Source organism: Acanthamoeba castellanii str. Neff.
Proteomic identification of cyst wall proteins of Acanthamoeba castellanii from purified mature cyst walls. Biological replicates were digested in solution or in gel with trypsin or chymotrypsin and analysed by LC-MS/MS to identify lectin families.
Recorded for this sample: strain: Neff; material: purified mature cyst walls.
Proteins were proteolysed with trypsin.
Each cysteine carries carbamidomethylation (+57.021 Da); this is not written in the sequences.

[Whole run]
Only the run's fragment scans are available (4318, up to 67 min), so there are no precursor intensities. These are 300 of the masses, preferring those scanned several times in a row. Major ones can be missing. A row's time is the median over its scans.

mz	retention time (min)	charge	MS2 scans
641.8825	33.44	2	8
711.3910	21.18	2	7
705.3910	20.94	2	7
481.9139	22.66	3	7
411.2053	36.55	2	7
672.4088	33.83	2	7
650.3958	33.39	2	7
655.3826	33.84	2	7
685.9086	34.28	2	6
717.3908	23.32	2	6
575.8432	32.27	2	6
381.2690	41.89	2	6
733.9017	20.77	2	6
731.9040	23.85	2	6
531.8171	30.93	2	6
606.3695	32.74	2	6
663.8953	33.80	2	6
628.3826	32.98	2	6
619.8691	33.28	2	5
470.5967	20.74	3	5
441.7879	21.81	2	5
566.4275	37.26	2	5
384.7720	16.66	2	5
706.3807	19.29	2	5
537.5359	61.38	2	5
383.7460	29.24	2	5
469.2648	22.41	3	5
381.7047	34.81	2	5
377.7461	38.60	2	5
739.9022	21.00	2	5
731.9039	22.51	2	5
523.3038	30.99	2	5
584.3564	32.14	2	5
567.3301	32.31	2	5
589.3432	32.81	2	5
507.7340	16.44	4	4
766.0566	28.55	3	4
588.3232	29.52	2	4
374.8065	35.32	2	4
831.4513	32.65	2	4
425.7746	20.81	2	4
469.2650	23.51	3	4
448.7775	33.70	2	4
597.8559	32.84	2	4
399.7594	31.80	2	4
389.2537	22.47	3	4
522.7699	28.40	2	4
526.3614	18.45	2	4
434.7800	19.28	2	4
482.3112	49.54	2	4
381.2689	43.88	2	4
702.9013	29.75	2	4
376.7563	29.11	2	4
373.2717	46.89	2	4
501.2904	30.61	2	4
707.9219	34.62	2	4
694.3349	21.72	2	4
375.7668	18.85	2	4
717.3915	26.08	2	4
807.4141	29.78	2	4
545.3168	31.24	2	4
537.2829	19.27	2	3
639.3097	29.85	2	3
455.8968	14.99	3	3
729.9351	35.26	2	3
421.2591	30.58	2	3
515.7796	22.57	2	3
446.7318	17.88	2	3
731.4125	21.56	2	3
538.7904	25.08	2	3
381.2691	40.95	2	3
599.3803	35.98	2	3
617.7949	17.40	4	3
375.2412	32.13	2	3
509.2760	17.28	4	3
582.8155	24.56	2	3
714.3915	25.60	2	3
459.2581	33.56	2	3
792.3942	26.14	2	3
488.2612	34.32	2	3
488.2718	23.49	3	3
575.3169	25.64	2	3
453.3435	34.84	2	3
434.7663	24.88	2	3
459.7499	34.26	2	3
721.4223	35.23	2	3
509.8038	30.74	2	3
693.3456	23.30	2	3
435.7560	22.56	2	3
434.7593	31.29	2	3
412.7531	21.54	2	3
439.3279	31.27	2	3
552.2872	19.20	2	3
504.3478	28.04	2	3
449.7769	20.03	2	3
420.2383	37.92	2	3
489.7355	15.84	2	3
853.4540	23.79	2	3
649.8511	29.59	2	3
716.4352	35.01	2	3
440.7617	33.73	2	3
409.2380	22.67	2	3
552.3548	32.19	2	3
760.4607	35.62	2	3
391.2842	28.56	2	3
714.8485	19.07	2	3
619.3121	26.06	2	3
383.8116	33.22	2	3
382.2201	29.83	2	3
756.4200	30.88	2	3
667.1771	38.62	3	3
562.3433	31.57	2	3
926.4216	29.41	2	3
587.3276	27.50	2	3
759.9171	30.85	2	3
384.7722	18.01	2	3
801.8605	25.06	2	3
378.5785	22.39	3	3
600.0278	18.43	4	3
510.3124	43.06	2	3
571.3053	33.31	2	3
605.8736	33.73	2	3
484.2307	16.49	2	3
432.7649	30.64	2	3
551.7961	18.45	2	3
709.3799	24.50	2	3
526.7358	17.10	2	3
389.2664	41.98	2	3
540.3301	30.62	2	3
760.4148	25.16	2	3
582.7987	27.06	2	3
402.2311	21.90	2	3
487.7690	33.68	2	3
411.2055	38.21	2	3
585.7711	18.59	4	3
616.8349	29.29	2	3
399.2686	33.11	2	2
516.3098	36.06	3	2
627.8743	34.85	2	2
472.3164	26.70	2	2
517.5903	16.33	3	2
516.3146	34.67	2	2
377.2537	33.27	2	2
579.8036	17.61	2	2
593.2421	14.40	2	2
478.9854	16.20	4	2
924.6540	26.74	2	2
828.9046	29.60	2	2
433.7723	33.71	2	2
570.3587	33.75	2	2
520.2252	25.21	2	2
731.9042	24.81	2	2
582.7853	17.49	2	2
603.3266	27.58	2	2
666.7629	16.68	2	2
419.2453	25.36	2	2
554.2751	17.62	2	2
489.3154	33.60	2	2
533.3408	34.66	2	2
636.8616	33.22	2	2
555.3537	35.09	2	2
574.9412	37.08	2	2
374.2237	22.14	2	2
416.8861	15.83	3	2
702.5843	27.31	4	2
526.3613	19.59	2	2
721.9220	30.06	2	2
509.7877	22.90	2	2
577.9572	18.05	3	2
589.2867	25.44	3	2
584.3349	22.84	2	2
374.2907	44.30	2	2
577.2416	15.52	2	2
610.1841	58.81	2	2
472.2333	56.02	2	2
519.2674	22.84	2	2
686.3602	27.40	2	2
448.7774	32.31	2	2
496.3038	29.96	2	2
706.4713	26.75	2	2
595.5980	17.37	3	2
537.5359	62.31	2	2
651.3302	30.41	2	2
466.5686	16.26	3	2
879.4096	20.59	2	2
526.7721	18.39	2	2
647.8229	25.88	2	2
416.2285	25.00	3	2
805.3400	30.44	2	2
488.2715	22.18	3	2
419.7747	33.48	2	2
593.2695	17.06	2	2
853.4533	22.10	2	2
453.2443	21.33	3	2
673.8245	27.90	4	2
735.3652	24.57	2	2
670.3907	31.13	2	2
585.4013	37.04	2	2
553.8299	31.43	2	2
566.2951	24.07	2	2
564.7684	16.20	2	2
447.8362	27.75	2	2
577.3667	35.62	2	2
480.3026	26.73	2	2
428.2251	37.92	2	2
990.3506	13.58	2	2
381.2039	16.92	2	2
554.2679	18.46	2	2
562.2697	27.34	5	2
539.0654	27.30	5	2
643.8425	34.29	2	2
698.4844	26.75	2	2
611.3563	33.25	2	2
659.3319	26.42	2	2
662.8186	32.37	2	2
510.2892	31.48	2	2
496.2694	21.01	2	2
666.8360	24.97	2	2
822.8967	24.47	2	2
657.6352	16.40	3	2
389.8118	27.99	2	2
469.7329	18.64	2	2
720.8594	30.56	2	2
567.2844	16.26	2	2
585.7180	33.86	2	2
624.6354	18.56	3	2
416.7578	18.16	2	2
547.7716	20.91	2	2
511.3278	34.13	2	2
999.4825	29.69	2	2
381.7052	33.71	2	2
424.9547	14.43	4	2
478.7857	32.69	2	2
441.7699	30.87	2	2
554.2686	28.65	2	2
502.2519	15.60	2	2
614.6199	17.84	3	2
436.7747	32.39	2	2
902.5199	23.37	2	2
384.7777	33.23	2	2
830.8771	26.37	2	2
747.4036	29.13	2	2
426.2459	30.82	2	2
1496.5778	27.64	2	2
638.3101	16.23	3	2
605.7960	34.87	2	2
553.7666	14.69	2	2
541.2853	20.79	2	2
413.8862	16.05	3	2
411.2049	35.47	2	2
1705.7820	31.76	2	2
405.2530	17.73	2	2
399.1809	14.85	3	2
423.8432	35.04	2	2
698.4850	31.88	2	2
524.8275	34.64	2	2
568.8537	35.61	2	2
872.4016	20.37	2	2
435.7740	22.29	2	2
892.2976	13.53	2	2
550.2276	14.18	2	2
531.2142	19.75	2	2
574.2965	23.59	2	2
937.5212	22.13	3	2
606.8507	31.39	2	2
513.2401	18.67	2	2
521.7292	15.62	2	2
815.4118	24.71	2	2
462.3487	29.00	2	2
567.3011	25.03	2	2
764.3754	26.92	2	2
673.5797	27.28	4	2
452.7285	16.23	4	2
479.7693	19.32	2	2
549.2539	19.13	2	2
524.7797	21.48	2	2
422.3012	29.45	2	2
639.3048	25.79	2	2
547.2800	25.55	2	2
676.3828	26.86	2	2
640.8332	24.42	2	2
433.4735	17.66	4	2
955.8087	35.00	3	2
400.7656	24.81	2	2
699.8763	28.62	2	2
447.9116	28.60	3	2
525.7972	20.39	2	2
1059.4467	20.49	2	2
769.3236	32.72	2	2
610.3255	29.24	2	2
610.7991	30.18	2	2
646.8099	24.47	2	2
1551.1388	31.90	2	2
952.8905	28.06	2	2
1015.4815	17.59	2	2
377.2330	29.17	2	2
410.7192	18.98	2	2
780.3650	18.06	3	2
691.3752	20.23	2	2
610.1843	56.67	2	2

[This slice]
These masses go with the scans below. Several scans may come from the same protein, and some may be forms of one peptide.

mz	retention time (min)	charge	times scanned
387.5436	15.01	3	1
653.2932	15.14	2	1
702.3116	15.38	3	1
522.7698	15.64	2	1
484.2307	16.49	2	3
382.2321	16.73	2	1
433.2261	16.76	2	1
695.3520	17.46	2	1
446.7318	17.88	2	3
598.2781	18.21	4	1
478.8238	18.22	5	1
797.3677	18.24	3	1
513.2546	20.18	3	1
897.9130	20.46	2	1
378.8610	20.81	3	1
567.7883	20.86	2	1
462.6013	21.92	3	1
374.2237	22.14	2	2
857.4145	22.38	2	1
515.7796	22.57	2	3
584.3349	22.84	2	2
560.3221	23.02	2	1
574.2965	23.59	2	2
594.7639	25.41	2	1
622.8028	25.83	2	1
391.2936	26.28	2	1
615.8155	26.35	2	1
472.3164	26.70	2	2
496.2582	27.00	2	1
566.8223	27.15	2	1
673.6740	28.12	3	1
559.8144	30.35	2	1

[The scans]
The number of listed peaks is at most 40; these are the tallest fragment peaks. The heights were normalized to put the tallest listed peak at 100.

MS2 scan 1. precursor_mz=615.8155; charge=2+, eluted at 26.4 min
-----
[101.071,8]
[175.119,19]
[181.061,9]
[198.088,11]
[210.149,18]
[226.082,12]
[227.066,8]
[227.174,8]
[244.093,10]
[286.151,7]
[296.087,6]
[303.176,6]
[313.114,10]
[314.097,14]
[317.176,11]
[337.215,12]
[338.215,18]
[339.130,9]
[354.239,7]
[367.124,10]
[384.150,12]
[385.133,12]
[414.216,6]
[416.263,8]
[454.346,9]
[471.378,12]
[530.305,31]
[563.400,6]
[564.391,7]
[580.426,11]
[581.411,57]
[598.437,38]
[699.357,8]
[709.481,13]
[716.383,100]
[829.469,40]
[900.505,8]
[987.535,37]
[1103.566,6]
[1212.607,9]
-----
Assigned peaks: 175.12 y1+; 303.18 y2+; 416.26 y3+; 530.31 y4+; 716.38 y5+; 829.47 y6+; 900.51 y7+; 987.54 y8+; 244.09 b2+; 286.15 y2-NH3+; 699.36 y5-NH3+; 226.08 b2-H2O+; 227.07 b2-NH3+; 313.11 b3-H2O+; 314.10 b3-NH3+; 384.15 b4-H2O+; 385.13 b4-NH3+; 101.07 a1+; 414.22 internal-IWN
Best hit: QDSAIWNLQR, confident, 99%
Source protein: Peptidase S8 and S53 subtilisin kexin sedolisin, putative (ACA1_222700, L8GS49)

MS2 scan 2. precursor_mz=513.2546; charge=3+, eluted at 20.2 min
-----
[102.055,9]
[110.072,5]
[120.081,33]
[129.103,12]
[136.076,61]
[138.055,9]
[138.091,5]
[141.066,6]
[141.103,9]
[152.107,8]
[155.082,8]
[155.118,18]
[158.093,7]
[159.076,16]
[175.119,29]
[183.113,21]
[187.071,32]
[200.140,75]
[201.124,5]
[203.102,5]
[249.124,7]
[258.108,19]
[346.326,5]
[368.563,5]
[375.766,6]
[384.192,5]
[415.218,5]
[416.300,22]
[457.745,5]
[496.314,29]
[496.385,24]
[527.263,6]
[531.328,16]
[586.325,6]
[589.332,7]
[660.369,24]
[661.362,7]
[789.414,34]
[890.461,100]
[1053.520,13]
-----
Assigned peaks: 175.12 y1+; 416.30 y3+; 531.33 y4+; 660.37 y5+; 789.41 y6+; 890.46 y7+; 1053.52 y8+; 527.26 y8++; 158.09 y1-NH3+; 200.14 a2+; 159.08 internal-GE-CO; 187.07 internal-GE; 258.11 internal-GEA; 102.06 E immonium; 136.08 Y immonium
Best hit: NLGEAYTEEDLKR, confident, 99%
Source protein: Polyadenylate-binding protein (ACA1_234620, L8H0I0)

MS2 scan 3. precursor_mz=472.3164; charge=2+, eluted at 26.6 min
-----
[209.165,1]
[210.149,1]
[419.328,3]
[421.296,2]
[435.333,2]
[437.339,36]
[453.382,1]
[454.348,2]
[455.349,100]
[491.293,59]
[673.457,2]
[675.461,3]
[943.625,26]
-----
Assigned peaks: no assignments
Best hit: no reliable match

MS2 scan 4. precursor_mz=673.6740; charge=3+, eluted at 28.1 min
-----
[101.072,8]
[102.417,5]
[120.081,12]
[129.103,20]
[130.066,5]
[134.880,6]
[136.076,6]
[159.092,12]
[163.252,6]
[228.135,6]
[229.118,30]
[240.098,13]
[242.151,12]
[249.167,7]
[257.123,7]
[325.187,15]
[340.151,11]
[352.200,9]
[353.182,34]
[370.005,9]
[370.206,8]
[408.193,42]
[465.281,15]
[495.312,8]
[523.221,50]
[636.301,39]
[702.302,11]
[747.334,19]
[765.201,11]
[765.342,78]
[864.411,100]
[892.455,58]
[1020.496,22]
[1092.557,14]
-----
Assigned peaks: 408.19 y3+; 523.22 y4+; 636.30 y5+; 765.34 y6+; 864.41 y7+; 1020.50 y9+; 257.12 b2+; 370.21 b3+; 129.10 y1-H2O+; 747.33 y6-H2O+; 240.10 b2-NH3+; 352.20 b3-H2O+; 353.18 b3-NH3+; 465.28 b4-H2O+; 101.07 a1+; 228.14 internal-AGV; 229.12 internal-VE; 242.15 internal-QI
Best hit: QQILQDTTAGVVELDCTK, probable, 90%
Source protein: Peptidase S8 and S53 subtilisin kexin sedolisin, putative (ACA1_222700, L8GS49)

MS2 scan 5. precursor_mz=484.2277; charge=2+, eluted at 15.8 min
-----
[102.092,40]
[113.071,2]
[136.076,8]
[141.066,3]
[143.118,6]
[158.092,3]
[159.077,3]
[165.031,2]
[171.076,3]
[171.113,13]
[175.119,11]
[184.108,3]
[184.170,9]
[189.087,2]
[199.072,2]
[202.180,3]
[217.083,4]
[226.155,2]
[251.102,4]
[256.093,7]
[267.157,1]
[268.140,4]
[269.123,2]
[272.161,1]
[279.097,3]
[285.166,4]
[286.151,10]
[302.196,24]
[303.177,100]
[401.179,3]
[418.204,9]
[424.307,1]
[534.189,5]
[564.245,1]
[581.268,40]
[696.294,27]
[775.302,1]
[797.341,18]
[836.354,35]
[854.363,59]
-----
Assigned peaks: 175.12 y1+; 303.18 y2+; 418.20 y3+; 581.27 y4+; 696.29 y5+; 797.34 y6+; 854.36 y7+; 171.11 b2+; 272.16 b3+; 158.09 y1-NH3+; 285.17 y2-H2O+; 286.15 y2-NH3+; 401.18 y3-NH3+; 564.25 y4-NH3+; 836.35 y7-H2O+; 143.12 a2+; 141.07 internal-GT-H2O; 159.08 internal-GT; 189.09 internal-TD-CO; 199.07 internal-TD-H2O; 217.08 internal-TD; 251.10 internal-DY-CO; 279.10 internal-DY; 136.08 Y immonium
Best hit: LGTDYDQR, confident, 99%
Source protein: Prohibitin (ACA1_209830, L8GYH4)

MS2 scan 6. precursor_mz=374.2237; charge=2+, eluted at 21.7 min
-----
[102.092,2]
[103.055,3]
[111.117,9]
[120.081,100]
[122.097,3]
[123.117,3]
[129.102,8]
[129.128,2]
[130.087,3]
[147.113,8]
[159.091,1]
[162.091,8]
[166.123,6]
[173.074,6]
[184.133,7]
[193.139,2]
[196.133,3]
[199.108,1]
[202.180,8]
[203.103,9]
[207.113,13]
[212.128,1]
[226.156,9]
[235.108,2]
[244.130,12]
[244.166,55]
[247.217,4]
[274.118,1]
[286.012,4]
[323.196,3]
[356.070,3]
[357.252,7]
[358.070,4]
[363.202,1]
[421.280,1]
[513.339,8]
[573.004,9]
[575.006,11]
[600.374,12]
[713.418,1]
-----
Assigned peaks: 147.11 y1+; 244.17 y2+; 357.25 y3+; 513.34 y5+; 600.37 y6+; 235.11 b2+; 129.10 y1-H2O+; 130.09 y1-NH3+; 226.16 y2-H2O+; 274.12 b3-H2O+; 207.11 a2+; 244.13 internal-SGV; 120.08 F immonium
Best hit: FSGVLPK, probable, 95%
Source protein: Prohibitin (ACA1_209830, L8GYH4)

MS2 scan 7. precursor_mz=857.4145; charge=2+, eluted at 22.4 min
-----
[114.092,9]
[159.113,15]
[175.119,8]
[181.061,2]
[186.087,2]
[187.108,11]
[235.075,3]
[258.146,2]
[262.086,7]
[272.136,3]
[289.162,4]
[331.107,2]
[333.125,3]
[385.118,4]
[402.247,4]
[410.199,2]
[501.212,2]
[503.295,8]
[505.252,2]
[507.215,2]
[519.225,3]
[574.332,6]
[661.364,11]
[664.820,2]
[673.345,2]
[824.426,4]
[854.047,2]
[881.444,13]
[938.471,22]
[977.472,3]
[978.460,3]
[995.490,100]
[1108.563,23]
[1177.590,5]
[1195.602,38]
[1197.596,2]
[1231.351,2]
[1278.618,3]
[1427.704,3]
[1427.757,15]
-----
Assigned peaks: 175.12 y1+; 289.16 y2+; 402.25 y3+; 503.30 y4+; 574.33 y5+; 661.36 y6+; 824.43 y7+; 881.44 y8+; 938.47 y9+; 995.49 y10+; 1195.60 y12+; 187.11 b2+; 258.15 b3+; 519.23 b5+; 272.14 y2-NH3+; 978.46 y10-NH3+; 1177.59 y12-H2O+; 501.21 b5-H2O+; 159.11 a2+; 186.09 internal-AN; 235.08 internal-M(+15.99)S; 262.09 internal-NM(+15.99); 333.13 internal-ANM(+15.99)
Best hit: SVANM(+15.99)SLGGGYSATLNR, confident, 99%
Source protein: Peptidase S8 and S53 subtilisin kexin sedolisin, putative (ACA1_222700, L8GS49)

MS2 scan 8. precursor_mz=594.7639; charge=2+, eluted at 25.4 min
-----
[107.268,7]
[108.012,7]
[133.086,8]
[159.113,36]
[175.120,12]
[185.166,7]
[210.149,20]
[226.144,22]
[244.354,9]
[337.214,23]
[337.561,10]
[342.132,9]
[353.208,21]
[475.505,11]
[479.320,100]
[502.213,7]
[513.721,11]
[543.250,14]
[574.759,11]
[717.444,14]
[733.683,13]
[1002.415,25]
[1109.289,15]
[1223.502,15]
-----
Assigned peaks: no assignments
Best hit: none found

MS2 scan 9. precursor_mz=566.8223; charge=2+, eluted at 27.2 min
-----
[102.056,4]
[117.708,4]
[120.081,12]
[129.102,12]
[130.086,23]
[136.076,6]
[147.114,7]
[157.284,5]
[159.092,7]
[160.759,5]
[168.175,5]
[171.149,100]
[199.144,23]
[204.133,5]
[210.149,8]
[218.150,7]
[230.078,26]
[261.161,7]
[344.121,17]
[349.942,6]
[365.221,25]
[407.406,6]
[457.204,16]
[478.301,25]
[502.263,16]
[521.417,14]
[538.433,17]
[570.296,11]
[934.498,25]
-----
Assigned peaks: 147.11 y1+; 218.15 y2+; 365.22 y3+; 478.30 y4+; 934.50 y8+; 199.14 b2+; 129.10 y1-H2O+; 130.09 y1-NH3+; 171.15 a2+; 230.08 internal-ND; 261.16 internal-LF; 344.12 internal-NDN; 457.20 internal-NDNI; 120.08 F immonium
Best hit: VVNDNILFAK, probable, 90%
Source protein: Nucleolar protein 58 (ACA1_194930, L8H7G0)

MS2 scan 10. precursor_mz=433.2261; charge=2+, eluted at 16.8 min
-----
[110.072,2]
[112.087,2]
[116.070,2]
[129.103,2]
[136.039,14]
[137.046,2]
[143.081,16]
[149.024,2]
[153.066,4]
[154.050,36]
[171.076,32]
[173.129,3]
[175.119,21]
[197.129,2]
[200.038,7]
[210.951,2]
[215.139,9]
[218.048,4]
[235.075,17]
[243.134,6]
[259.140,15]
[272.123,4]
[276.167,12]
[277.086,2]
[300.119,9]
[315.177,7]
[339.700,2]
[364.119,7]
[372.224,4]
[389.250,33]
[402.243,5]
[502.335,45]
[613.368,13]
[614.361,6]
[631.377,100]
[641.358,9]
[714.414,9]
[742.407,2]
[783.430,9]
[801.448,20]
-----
Assigned peaks: 175.12 y1+; 276.17 y2+; 389.25 y3+; 502.34 y4+; 364.12 b3+; 259.14 y2-NH3+; 372.22 y3-NH3+; 300.12 b3-CH4SO+; 112.09 R-NH3 immonium
Best hit: M(+15.99)TDLLTR, probable, 95%
Source protein: Pyridoxamine 5'phosphate oxidase family superfamily protein (ACA1_170220, L8HFI3)

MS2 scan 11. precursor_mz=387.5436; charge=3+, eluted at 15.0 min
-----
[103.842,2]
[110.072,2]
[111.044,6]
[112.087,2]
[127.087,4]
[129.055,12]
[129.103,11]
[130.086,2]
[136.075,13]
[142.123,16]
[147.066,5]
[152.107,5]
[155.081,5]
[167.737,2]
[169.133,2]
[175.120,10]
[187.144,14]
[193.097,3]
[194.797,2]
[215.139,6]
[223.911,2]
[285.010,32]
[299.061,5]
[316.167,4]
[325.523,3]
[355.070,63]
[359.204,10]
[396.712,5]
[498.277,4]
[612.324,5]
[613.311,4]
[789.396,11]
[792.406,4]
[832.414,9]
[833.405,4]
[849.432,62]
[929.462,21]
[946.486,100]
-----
Assigned peaks: 175.12 y1+; 359.20 y3+; 792.41 y6+; 396.71 y6++; 849.43 y7+; 946.49 y8+; 316.17 y8+++; 215.14 b2+; 498.28 y4-NH3+; 612.32 y5-NH3+; 832.41 y7-NH3+; 929.46 y8-NH3+; 187.14 a2+; 127.09 internal-PG-CO; 155.08 internal-PG; 112.09 R-NH3 immonium; 136.08 Y immonium
Best hit: LTPGYNRPSR, confident, 99%
Source protein: Methyltransferase (ACA1_237870, L8GKC5)

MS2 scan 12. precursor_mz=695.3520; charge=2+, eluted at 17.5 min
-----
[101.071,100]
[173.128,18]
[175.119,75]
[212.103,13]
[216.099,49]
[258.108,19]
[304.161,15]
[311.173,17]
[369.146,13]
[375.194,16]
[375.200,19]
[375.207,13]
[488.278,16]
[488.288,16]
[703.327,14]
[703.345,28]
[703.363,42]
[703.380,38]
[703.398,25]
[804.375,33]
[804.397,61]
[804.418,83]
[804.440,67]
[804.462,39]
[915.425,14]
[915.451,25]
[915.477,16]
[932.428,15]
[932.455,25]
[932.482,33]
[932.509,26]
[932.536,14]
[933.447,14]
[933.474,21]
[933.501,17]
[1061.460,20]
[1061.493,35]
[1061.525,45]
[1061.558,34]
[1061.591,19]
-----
Assigned peaks: 175.12 y1+; 304.16 y2+; 375.20 y3+; 488.28 y4+; 703.38 y6+; 804.42 y7+; 932.48 y8+; 1061.53 y9+; 915.45 y8-NH3+; 311.17 b3-H2O+; 173.13 a2+; 101.07 Q immonium
Best hit: LSQEQTSQLAER, confident, 99%
Source protein: HAM1-like N-terminal domain-containing protein (ACA1_157970, L8H976)

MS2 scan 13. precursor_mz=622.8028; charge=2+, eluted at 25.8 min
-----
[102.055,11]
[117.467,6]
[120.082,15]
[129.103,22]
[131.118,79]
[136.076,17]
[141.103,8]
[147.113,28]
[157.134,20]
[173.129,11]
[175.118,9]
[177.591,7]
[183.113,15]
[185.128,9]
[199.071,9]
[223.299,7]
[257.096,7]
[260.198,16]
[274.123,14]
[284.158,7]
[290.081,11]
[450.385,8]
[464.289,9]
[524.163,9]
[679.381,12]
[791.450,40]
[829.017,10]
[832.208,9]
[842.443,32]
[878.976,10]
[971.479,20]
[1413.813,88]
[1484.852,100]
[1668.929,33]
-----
Assigned peaks: 147.11 y1+; 260.20 y2+; 464.29 y4+; 679.38 y6+; 842.44 y7+; 971.48 y8+; 274.12 b2+; 129.10 y1-H2O+; 102.06 E immonium; 120.08 F immonium; 136.08 Y immonium
Best hit: LCEYTNGFLK, confident, 98%
Source protein: Uncharacterized protein (ACA1_255540, L8HCG5)

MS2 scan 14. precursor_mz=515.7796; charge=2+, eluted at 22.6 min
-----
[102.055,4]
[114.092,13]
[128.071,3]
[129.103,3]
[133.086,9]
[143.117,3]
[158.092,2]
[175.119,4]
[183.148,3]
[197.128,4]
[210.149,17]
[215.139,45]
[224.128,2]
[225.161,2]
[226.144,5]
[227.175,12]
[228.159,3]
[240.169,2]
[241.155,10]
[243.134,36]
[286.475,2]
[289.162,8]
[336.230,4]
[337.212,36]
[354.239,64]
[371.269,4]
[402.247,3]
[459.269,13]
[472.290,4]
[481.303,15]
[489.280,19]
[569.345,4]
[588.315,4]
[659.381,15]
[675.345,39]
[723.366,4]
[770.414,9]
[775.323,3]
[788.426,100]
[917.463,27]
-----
Assigned peaks: 175.12 y1+; 289.16 y3+; 402.25 y4+; 489.28 y5+; 659.38 y7+; 788.43 y8+; 917.46 y9+; 243.13 b2+; 158.09 y1-NH3+; 770.41 y8-H2O+; 215.14 a2+; 102.06 E immonium
Best hit: LEEGLSIGGR, confident, 98%
Source protein: HAM1-like N-terminal domain-containing protein (ACA1_157970, L8H976)

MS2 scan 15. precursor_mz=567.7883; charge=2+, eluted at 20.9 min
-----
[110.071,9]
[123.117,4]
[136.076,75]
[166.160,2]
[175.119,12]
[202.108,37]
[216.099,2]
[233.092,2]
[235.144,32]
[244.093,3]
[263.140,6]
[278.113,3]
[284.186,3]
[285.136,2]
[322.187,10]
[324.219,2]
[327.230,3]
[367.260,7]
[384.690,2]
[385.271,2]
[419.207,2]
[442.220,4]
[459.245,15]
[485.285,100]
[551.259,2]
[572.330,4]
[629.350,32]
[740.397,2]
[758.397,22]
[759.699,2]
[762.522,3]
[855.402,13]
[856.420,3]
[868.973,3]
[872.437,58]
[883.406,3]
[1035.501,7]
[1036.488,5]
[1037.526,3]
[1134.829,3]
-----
Assigned peaks: 175.12 y1+; 322.19 y2+; 459.25 y3+; 572.33 y4+; 629.35 y5+; 758.40 y6+; 872.44 y7+; 1035.50 y8+; 263.14 b2+; 442.22 y3-NH3+; 855.40 y7-NH3+; 235.14 a2+; 216.10 internal-NE-CO; 244.09 internal-NE; 278.11 internal-YN; 285.14 internal-HF; 110.07 H immonium; 136.08 Y immonium
Best hit: VYNEGLHFR, confident, 99%
Source protein: Prohibitin (ACA1_209830, L8GYH4)

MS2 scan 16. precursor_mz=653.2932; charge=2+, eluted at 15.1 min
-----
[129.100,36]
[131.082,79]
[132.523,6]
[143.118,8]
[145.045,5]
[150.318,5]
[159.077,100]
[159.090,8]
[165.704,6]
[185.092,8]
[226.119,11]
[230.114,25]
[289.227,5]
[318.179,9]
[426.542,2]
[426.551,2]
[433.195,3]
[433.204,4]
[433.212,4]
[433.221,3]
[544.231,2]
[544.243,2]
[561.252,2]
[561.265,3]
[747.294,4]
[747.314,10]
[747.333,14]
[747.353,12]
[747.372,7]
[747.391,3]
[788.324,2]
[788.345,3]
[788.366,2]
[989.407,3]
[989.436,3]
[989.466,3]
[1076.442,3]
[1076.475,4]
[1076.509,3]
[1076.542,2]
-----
Assigned peaks: 318.18 y3+; 433.20 y4+; 561.27 y5+; 747.33 y6+; 989.44 y9+; 1076.48 y10+; 159.08 b2+; 230.11 b3+; 544.23 y5-NH3+; 131.08 a2+; 159.09 W immonium
Best hit: SAASGGQWQDGNK, probable, 90%
Source protein: Carbohydrate binding domain CBM49 domain containing protein (ACA1_253500, L8HC82)

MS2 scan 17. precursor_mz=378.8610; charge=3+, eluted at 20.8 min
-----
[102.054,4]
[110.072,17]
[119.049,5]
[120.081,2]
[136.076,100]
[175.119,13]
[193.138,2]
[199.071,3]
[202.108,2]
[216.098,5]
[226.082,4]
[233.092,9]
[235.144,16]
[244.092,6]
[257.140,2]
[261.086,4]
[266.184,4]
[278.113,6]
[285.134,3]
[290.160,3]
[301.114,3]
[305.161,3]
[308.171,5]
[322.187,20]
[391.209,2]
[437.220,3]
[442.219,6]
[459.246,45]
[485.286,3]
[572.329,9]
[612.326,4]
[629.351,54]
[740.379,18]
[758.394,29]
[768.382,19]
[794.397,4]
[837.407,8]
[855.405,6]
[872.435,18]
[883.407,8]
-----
The same neutral mass as scan 15, at another charge and at about the same time. Shared peaks include that scan's y1+, y2+, y3+, y4+, y5+, y6+ and y7+.
Assigned peaks: 175.12 y1+; 322.19 y2+; 459.25 y3+; 572.33 y4+; 629.35 y5+; 758.39 y6+; 872.44 y7+; 305.16 y2-NH3+; 442.22 y3-NH3+; 612.33 y5-NH3+; 740.38 y6-H2O+; 855.41 y7-NH3+; 235.14 a2+; 216.10 internal-NE-CO; 226.08 internal-NE-H2O; 244.09 internal-NE; 257.14 internal-HF-CO; 278.11 internal-YN; 285.13 internal-HF; 301.11 internal-NEG; 308.17 internal-GLH; 102.05 E immonium; 110.07 H immonium; 120.08 F immonium; 136.08 Y immonium
Best hit: VYNEGLHFR, confident, 99%
Source protein: Prohibitin (ACA1_209830, L8GYH4)

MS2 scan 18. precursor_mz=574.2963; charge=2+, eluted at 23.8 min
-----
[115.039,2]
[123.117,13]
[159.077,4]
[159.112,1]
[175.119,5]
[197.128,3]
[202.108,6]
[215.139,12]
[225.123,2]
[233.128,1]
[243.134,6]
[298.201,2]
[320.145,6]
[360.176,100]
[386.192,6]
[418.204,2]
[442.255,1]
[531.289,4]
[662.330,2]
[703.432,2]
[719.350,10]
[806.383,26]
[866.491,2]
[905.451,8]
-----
Assigned peaks: 175.12 y1+; 418.20 y3+; 531.29 y4+; 662.33 y5+; 719.35 y6+; 360.18 y6++; 806.38 y7+; 905.45 y8+; 243.13 b2+; 225.12 b2-H2O+; 215.14 a2+
Best hit: ELVSGMIQDR, probable, 90%
Source protein: Prohibitin (ACA1_209830, L8GYH4)

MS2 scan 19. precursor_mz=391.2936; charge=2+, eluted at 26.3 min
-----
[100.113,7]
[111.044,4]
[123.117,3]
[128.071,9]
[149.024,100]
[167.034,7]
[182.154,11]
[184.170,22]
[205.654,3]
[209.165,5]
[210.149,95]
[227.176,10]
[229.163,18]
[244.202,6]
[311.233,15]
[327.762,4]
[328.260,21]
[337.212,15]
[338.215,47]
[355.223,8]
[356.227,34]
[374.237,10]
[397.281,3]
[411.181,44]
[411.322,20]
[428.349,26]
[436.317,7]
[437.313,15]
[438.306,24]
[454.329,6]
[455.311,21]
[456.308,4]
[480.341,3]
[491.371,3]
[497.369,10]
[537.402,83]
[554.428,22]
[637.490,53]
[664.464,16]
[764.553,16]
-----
Assigned peaks: no assignments
Best hit: unassigned

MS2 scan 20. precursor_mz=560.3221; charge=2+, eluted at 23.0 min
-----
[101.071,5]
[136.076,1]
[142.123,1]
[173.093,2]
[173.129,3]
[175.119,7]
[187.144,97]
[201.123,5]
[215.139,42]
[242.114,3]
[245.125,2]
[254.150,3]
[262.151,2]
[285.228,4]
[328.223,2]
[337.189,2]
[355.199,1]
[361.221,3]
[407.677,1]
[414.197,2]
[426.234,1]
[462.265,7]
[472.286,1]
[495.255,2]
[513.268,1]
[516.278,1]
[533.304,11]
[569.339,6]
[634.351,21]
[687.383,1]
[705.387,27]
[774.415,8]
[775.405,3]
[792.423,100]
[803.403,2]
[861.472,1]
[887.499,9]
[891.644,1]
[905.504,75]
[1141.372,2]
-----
Assigned peaks: 175.12 y1+; 262.15 y2+; 361.22 y3+; 462.27 y4+; 533.30 y5+; 634.35 y6+; 705.39 y7+; 792.42 y8+; 905.50 y9+; 215.14 b2+; 328.22 b3+; 245.13 y2-NH3+; 516.28 y5-NH3+; 687.38 y7-H2O+; 774.42 y8-H2O+; 887.50 y9-H2O+; 187.14 a2+; 173.09 internal-AT; 173.13 internal-LS-CO; 201.12 internal-LS
Best hit: TLLSATATVSR, confident, 99%
Source protein: Eukaryotic porin protein (ACA1_105930, L8GMR7)

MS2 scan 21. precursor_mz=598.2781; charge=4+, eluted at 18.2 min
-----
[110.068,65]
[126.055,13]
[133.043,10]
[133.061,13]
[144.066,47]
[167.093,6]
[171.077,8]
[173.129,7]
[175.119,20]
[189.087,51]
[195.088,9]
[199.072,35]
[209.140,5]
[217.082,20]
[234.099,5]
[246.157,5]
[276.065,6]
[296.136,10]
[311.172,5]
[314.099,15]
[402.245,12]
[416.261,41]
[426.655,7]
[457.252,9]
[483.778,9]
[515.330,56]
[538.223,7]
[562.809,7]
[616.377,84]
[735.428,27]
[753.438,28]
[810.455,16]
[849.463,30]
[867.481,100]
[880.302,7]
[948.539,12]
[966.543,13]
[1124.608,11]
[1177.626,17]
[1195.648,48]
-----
Assigned peaks: 175.12 y1+; 246.16 y2+; 416.26 y4+; 515.33 y5+; 616.38 y6+; 753.44 y7+; 810.46 y8+; 867.48 y9+; 966.54 y10+; 483.78 y10++; 1124.61 y12+; 562.81 y12++; 1195.65 y13+; 217.08 b2+; 735.43 y7-H2O+; 849.46 y9-H2O+; 948.54 y10-H2O+; 1177.63 y13-H2O+; 199.07 b2-H2O+; 314.10 b3-H2O+; 189.09 a2+; 167.09 internal-GH-CO; 195.09 internal-GH; 276.07 internal-DC; 296.14 internal-HGT; 110.07 H immonium; 133.04 C(cam) immonium
Best hit: DTDCN(+0.98)GHGTHVAGTVGGHTVGIAR, probable, 90%
Source protein: Peptidase S8 and S53 subtilisin kexin sedolisin, putative (ACA1_222700, L8GS49)

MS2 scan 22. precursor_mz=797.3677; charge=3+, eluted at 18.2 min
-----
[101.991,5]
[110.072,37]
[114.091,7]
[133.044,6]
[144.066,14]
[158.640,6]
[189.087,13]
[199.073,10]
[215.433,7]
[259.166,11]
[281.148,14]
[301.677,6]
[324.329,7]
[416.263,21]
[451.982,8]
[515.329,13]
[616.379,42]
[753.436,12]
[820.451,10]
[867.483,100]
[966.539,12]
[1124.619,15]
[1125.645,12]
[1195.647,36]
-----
Same neutral mass as scan 21, in a different charge state and at about the same time. Shared peaks include that scan's y4+, y5+, y6+, y7+, y9+, y10+, y12+ and y13+.
Assigned peaks: 416.26 y4+; 515.33 y5+; 616.38 y6+; 753.44 y7+; 867.48 y9+; 966.54 y10+; 1124.62 y12+; 1195.65 y13+; 199.07 b2-H2O+; 189.09 a2+; 110.07 H immonium; 133.04 C(cam) immonium
Best hit: DTDCN(+0.98)GHGTHVAGTVGGHTVGIAR, probable, 90%
Source protein: Peptidase S8 and S53 subtilisin kexin sedolisin, putative (ACA1_222700, L8GS49)

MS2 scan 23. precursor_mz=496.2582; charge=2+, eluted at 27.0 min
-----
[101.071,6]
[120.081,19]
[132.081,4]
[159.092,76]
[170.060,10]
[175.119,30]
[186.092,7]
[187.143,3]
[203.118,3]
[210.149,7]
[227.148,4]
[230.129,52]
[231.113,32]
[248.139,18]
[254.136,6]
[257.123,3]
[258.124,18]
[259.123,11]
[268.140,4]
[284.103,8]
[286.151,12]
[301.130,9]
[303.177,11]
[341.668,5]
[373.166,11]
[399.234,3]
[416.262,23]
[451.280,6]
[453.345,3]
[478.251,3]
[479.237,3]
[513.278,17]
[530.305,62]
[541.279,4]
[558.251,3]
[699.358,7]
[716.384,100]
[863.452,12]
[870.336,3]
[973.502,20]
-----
Assigned peaks: 175.12 y1+; 303.18 y2+; 416.26 y3+; 530.31 y4+; 716.38 y5+; 863.45 y6+; 286.15 y2-NH3+; 399.23 y3-NH3+; 513.28 y4-NH3+; 699.36 y5-NH3+; 258.12 b2-H2O+; 558.25 b4-H2O+; 101.07 a1+; 248.14 a2+; 301.13 internal-WN; 120.08 F immonium; 159.09 W immonium
Best hit: QFWNLQR, confident, 99%
Source protein: Cellulose binding domain containing protein (ACA1_160160, L8HBQ6)

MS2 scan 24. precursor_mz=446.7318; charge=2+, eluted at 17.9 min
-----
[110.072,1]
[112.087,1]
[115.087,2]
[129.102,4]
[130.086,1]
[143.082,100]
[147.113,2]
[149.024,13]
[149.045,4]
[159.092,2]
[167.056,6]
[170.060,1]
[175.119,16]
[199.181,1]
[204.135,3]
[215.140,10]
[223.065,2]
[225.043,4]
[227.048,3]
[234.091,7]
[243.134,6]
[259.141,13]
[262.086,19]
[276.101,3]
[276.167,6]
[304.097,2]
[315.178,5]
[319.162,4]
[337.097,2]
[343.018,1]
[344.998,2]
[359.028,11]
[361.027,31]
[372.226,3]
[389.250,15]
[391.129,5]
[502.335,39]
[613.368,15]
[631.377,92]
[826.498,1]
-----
Assigned peaks: 175.12 y1+; 276.17 y2+; 389.25 y3+; 502.34 y4+; 276.10 b3+; 391.13 b4+; 259.14 y2-NH3+; 372.23 y3-NH3+; 112.09 R-NH3 immonium
Best hit: AM(+15.99)GDLLTR, probable, 85%
Source protein: Vps52 / Sac2 family protein (ACA1_074770, L8HFG7)

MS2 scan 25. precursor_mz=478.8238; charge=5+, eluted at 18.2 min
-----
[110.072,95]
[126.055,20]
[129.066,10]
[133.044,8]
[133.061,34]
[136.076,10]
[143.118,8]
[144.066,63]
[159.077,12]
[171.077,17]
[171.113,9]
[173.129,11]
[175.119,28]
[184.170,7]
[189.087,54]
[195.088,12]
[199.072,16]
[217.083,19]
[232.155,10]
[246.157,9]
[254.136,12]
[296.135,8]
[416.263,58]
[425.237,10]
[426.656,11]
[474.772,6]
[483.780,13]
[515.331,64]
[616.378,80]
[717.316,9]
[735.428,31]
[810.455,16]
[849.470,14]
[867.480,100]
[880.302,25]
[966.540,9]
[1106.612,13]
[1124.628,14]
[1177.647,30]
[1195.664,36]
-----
Same neutral mass as scan 21, in a different charge state and at about the same time. The peaks in common include that scan's y5+, y6+, y8+, y9+, y10+, y10++, y12+ and y13+.
Assigned peaks: 175.12 y1+; 246.16 y2+; 416.26 y4+; 515.33 y5+; 616.38 y6+; 810.46 y8+; 867.48 y9+; 966.54 y10+; 483.78 y10++; 1124.63 y12+; 1195.66 y13+; 217.08 b2+; 735.43 y7-H2O+; 849.47 y9-H2O+; 425.24 y9-H2O++; 474.77 y10-H2O++; 1106.61 y12-H2O+; 1177.65 y13-H2O+; 199.07 b2-H2O+; 189.09 a2+; 129.07 internal-AG; 143.12 internal-VA-CO; 159.08 internal-GT; 171.11 internal-VA; 195.09 internal-GH; 296.14 internal-HGT; 110.07 H immonium; 133.04 C(cam) immonium
Best hit: DTDCN(+0.98)GHGTHVAGTVGGHTVGIAR, probable, 90%
Source protein: Peptidase S8 and S53 subtilisin kexin sedolisin, putative (ACA1_222700, L8GS49)

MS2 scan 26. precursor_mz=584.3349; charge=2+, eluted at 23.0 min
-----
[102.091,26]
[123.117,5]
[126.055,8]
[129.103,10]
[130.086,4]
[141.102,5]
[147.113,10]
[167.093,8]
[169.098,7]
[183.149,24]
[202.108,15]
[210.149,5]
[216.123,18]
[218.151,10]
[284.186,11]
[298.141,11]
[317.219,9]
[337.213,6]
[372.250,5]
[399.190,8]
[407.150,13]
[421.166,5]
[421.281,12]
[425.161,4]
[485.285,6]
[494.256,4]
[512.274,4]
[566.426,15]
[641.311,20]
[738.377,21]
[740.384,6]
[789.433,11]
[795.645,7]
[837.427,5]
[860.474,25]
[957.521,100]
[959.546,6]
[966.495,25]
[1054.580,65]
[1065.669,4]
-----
Assigned peaks: 147.11 y1+; 218.15 y2+; 317.22 y3+; 789.43 y7+; 860.47 y8+; 957.52 y9+; 1054.58 y10+; 129.10 y1-H2O+; 130.09 y1-NH3+; 183.15 a2+; 141.10 internal-PA-CO; 169.10 internal-PA; 298.14 internal-PAE; 399.19 internal-PAET; 512.27 internal-PAETL; 641.31 internal-PAETLE
Best hit: IPPAETLEVAK, confident, 99%
Source protein: Actinrelated protein 3, putative (ACA1_396540, L8HDK5)

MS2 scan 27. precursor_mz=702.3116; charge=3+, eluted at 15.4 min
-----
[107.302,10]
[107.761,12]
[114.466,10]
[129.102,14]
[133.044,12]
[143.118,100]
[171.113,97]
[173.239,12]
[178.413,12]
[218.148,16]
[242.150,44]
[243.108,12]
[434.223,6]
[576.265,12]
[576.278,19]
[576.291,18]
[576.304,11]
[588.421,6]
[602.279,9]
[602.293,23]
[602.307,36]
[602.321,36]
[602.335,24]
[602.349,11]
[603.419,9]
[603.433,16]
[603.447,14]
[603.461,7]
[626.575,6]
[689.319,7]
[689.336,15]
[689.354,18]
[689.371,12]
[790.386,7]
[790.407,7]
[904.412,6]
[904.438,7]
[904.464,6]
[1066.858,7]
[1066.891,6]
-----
Assigned peaks: 218.15 y2+; 434.22 y4+; 602.32 y6+; 689.35 y7+; 790.39 y8+; 904.44 y9+; 689.32 y13++; 171.11 b2+; 242.15 b3+; 129.10 y1-H2O+; 143.12 a2+; 243.11 internal-QN; 133.04 C(cam) immonium
Best hit: AVAAGNEDQNACNTSPASEAK, probable, 90%
Source protein: Peptidase S8 and S53 subtilisin kexin sedolisin, putative (ACA1_222700, L8GS49)

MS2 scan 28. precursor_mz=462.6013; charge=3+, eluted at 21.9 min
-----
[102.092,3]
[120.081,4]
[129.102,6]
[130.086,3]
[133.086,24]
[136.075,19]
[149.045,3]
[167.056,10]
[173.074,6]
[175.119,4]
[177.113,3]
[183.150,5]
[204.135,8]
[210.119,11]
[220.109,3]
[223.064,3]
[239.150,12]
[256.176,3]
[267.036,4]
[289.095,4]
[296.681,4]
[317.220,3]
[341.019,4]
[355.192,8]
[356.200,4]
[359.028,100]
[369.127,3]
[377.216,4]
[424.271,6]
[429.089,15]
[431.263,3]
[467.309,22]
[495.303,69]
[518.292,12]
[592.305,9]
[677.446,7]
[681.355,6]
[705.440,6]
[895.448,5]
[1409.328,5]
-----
Assigned peaks: 204.14 y2+; 317.22 y3+; 431.26 y4+; 518.29 y5+; 681.36 y6+; 256.18 b2+; 424.27 b4+; 495.30 b5+; 296.68 b6++; 705.44 b7+; 129.10 y1-H2O+; 130.09 y1-NH3+; 239.15 b2-NH3+; 120.08 b2-NH3++; 467.31 a5+; 677.45 a7+; 136.08 Y immonium
Best hit: VRPAAPLYSNLGK, confident, 99%
Source protein: Eukaryotic porin protein (ACA1_105930, L8GMR7)

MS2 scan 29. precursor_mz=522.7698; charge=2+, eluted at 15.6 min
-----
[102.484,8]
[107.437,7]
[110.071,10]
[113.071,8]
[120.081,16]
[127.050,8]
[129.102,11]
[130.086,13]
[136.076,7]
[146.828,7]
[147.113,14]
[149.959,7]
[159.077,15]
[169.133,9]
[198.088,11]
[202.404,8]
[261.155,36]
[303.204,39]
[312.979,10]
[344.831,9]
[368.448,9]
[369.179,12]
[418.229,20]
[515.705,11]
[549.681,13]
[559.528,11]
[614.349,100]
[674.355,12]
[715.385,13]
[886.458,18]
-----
Assigned peaks: 147.11 y1+; 303.20 y3+; 418.23 y4+; 614.35 y6+; 715.39 y7+; 886.46 y9+; 159.08 b2+; 129.10 y1-H2O+; 130.09 y1-NH3+; 198.09 b3-H2O+
Best hit: ASGNTPVDGVK, confident, 99%
Source protein: Cellulose binding domain containing protein (ACA1_160160, L8HBQ6)

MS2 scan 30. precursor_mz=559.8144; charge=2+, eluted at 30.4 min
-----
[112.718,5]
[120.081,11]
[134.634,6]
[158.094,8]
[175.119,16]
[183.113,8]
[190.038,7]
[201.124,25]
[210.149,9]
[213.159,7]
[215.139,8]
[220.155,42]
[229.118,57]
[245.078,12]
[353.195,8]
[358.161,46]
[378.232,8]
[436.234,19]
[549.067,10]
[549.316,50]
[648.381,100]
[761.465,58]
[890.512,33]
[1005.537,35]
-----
Assigned peaks: 175.12 y1+; 436.23 y3+; 549.32 y4+; 648.38 y5+; 761.47 y6+; 890.51 y7+; 1005.54 y8+; 229.12 b2+; 358.16 b3+; 158.09 y1-NH3+; 201.12 a2+; 213.16 internal-IV; 245.08 internal-DE; 120.08 F immonium
Best hit: IDEIVLFNR, confident, 99%
Source protein: ATPase with chaperone activity, putative (ACA1_369850, L8GZ67)

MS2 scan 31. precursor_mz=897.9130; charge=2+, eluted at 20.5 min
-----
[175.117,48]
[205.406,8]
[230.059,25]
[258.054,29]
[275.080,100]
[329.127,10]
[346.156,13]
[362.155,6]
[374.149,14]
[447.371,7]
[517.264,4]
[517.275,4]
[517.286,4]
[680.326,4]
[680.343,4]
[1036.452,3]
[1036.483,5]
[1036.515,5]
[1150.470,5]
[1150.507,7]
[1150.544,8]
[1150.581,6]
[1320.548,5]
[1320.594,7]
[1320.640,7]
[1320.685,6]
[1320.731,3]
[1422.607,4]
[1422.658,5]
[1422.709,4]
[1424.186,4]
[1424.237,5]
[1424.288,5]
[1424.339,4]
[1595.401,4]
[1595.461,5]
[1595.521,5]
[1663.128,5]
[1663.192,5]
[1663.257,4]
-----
Assigned peaks: 175.12 y1+; 517.28 y4+; 680.34 y5+; 1036.48 y8+; 1150.51 y9+; 1320.64 y11+; 275.08 b2+; 374.15 b3+; 258.05 b2-NH3+; 346.16 a3+
Best hit: CNVTGLNNNQYQVDR, confident, 99%
Source protein: Methyltransferase (ACA1_237870, L8GKC5)

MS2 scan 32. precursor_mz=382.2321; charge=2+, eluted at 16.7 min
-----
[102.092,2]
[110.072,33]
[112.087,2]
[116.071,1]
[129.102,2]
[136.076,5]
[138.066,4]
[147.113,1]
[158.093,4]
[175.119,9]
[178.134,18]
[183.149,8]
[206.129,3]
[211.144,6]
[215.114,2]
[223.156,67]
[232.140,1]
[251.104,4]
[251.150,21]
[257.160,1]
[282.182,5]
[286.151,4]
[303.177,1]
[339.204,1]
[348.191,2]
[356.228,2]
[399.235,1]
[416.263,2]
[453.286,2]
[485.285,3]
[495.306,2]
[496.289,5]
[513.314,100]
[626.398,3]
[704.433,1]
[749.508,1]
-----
Assigned peaks: 175.12 y1+; 232.14 y2+; 303.18 y3+; 416.26 y4+; 513.31 y5+; 257.16 y5++; 626.40 y6+; 251.15 b2+; 158.09 y1-NH3+; 215.11 y2-NH3+; 286.15 y3-NH3+; 399.24 y4-NH3+; 496.29 y5-NH3+; 223.16 a2+; 183.15 internal-IP-CO; 211.14 internal-IP; 282.18 internal-PLA; 339.20 internal-PLAG; 110.07 H immonium; 112.09 R-NH3 immonium
Best hit: HIPLAGR, confident, 99%
Source protein: Actinrelated protein 3, putative (ACA1_396540, L8HDK5)

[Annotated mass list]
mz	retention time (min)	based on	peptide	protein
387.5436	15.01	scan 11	LTPGYNRPSR	Methyltransferase (L8GKC5)
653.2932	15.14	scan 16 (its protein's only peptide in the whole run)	SAASGGQWQDGNK	Carbohydrate binding domain CBM49 domain containing protein (L8HC82) (rests on one peptide)
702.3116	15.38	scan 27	AVAAGNEDQNACNTSPASEAK	Peptidase S8 and S53 subtilisin kexin sedolisin, putative (L8GS49)
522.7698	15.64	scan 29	ASGNTPVDGVK	Cellulose binding domain containing protein (L8HBQ6)
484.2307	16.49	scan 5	LGTDYDQR	Prohibitin (L8GYH4)
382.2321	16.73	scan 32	HIPLAGR	Actinrelated protein 3, putative (L8HDK5)
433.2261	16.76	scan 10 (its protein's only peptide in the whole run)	M(+15.99)TDLLTR	Pyridoxamine 5'phosphate oxidase family superfamily protein (L8HFI3) (rests on one peptide)
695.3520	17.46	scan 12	LSQEQTSQLAER	HAM1-like N-terminal domain-containing protein (L8H976)
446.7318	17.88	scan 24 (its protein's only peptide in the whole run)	AM(+15.99)GDLLTR	Vps52 / Sac2 family protein (L8HFG7) (rests on one peptide)
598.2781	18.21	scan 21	DTDCN(+0.98)GHGTHVAGTVGGHTVGIAR	Peptidase S8 and S53 subtilisin kexin sedolisin, putative (L8GS49)
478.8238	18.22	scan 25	DTDCN(+0.98)GHGTHVAGTVGGHTVGIAR	Peptidase S8 and S53 subtilisin kexin sedolisin, putative (L8GS49)
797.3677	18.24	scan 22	DTDCN(+0.98)GHGTHVAGTVGGHTVGIAR	Peptidase S8 and S53 subtilisin kexin sedolisin, putative (L8GS49)
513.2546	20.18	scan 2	NLGEAYTEEDLKR	Polyadenylate-binding protein (L8H0I0)
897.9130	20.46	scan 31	CNVTGLNNNQYQVDR	Methyltransferase (L8GKC5)
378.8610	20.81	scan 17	VYNEGLHFR	Prohibitin (L8GYH4)
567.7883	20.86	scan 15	VYNEGLHFR	Prohibitin (L8GYH4)
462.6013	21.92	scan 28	VRPAAPLYSNLGK	Eukaryotic porin protein (L8GMR7)
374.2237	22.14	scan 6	FSGVLPK	Prohibitin (L8GYH4)
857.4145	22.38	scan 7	SVANM(+15.99)SLGGGYSATLNR	Peptidase S8 and S53 subtilisin kexin sedolisin, putative (L8GS49)
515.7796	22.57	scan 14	LEEGLSIGGR	HAM1-like N-terminal domain-containing protein (L8H976)
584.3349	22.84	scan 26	IPPAETLEVAK	Actinrelated protein 3, putative (L8HDK5)
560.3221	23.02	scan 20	TLLSATATVSR	Eukaryotic porin protein (L8GMR7)
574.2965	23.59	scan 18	ELVSGMIQDR	Prohibitin (L8GYH4)
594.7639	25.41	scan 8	unknown	-
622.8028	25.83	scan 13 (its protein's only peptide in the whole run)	LCEYTNGFLK	Uncharacterized protein (L8HCG5) (rests on one peptide)
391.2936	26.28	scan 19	unknown	-
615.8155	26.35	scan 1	QDSAIWNLQR	Peptidase S8 and S53 subtilisin kexin sedolisin, putative (L8GS49)
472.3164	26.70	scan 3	unknown	-
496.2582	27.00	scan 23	QFWNLQR	Cellulose binding domain containing protein (L8HBQ6)
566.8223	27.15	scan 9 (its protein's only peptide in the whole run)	VVNDNILFAK	Nucleolar protein 58 (L8H7G0) (rests on one peptide)
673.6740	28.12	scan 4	QQILQDTTAGVVELDCTK	Peptidase S8 and S53 subtilisin kexin sedolisin, putative (L8GS49)
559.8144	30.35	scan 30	IDEIVLFNR	ATPase with chaperone activity, putative (L8GZ67)

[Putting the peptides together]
- Scans 1, 4, 7, 21, 22, 25 and 27: 5 peptides of Peptidase S8 and S53 subtilisin kexin sedolisin, putative (ACA1_222700, L8GS49). These scans cover residues 125-134, 187-210, 249-265, 278-298 and 380-397 of its 413 residues.
- Scans 5, 6, 15, 17 and 18: 4 peptides of Prohibitin (ACA1_209830, L8GYH4). These scans cover residues 58-73, 108-115 and 142-151 of its 294 residues.
- Scans 11 and 31: 2 peptides of Methyltransferase (ACA1_237870, L8GKC5). These scans cover residues 122-136 and 272-281 of its 346 residues.
- Scans 12 and 14: 2 peptides of HAM1-like N-terminal domain-containing protein (ACA1_157970, L8H976). These scans cover residues 325-334 and 338-349 of its 776 residues.
- Scans 20 and 28: 2 peptides of Eukaryotic porin protein (ACA1_105930, L8GMR7). These scans cover residues 20-32 and 156-166 of its 319 residues.
- Scans 23 and 29: 2 peptides of Cellulose binding domain containing protein (ACA1_160160, L8HBQ6). These scans cover residues 205-215 and 228-234 of its 425 residues.
- Scans 26 and 32: 2 peptides of Actinrelated protein 3, putative (ACA1_396540, L8HDK5). These scans cover residues 201-207 and 224-234 of its 428 residues.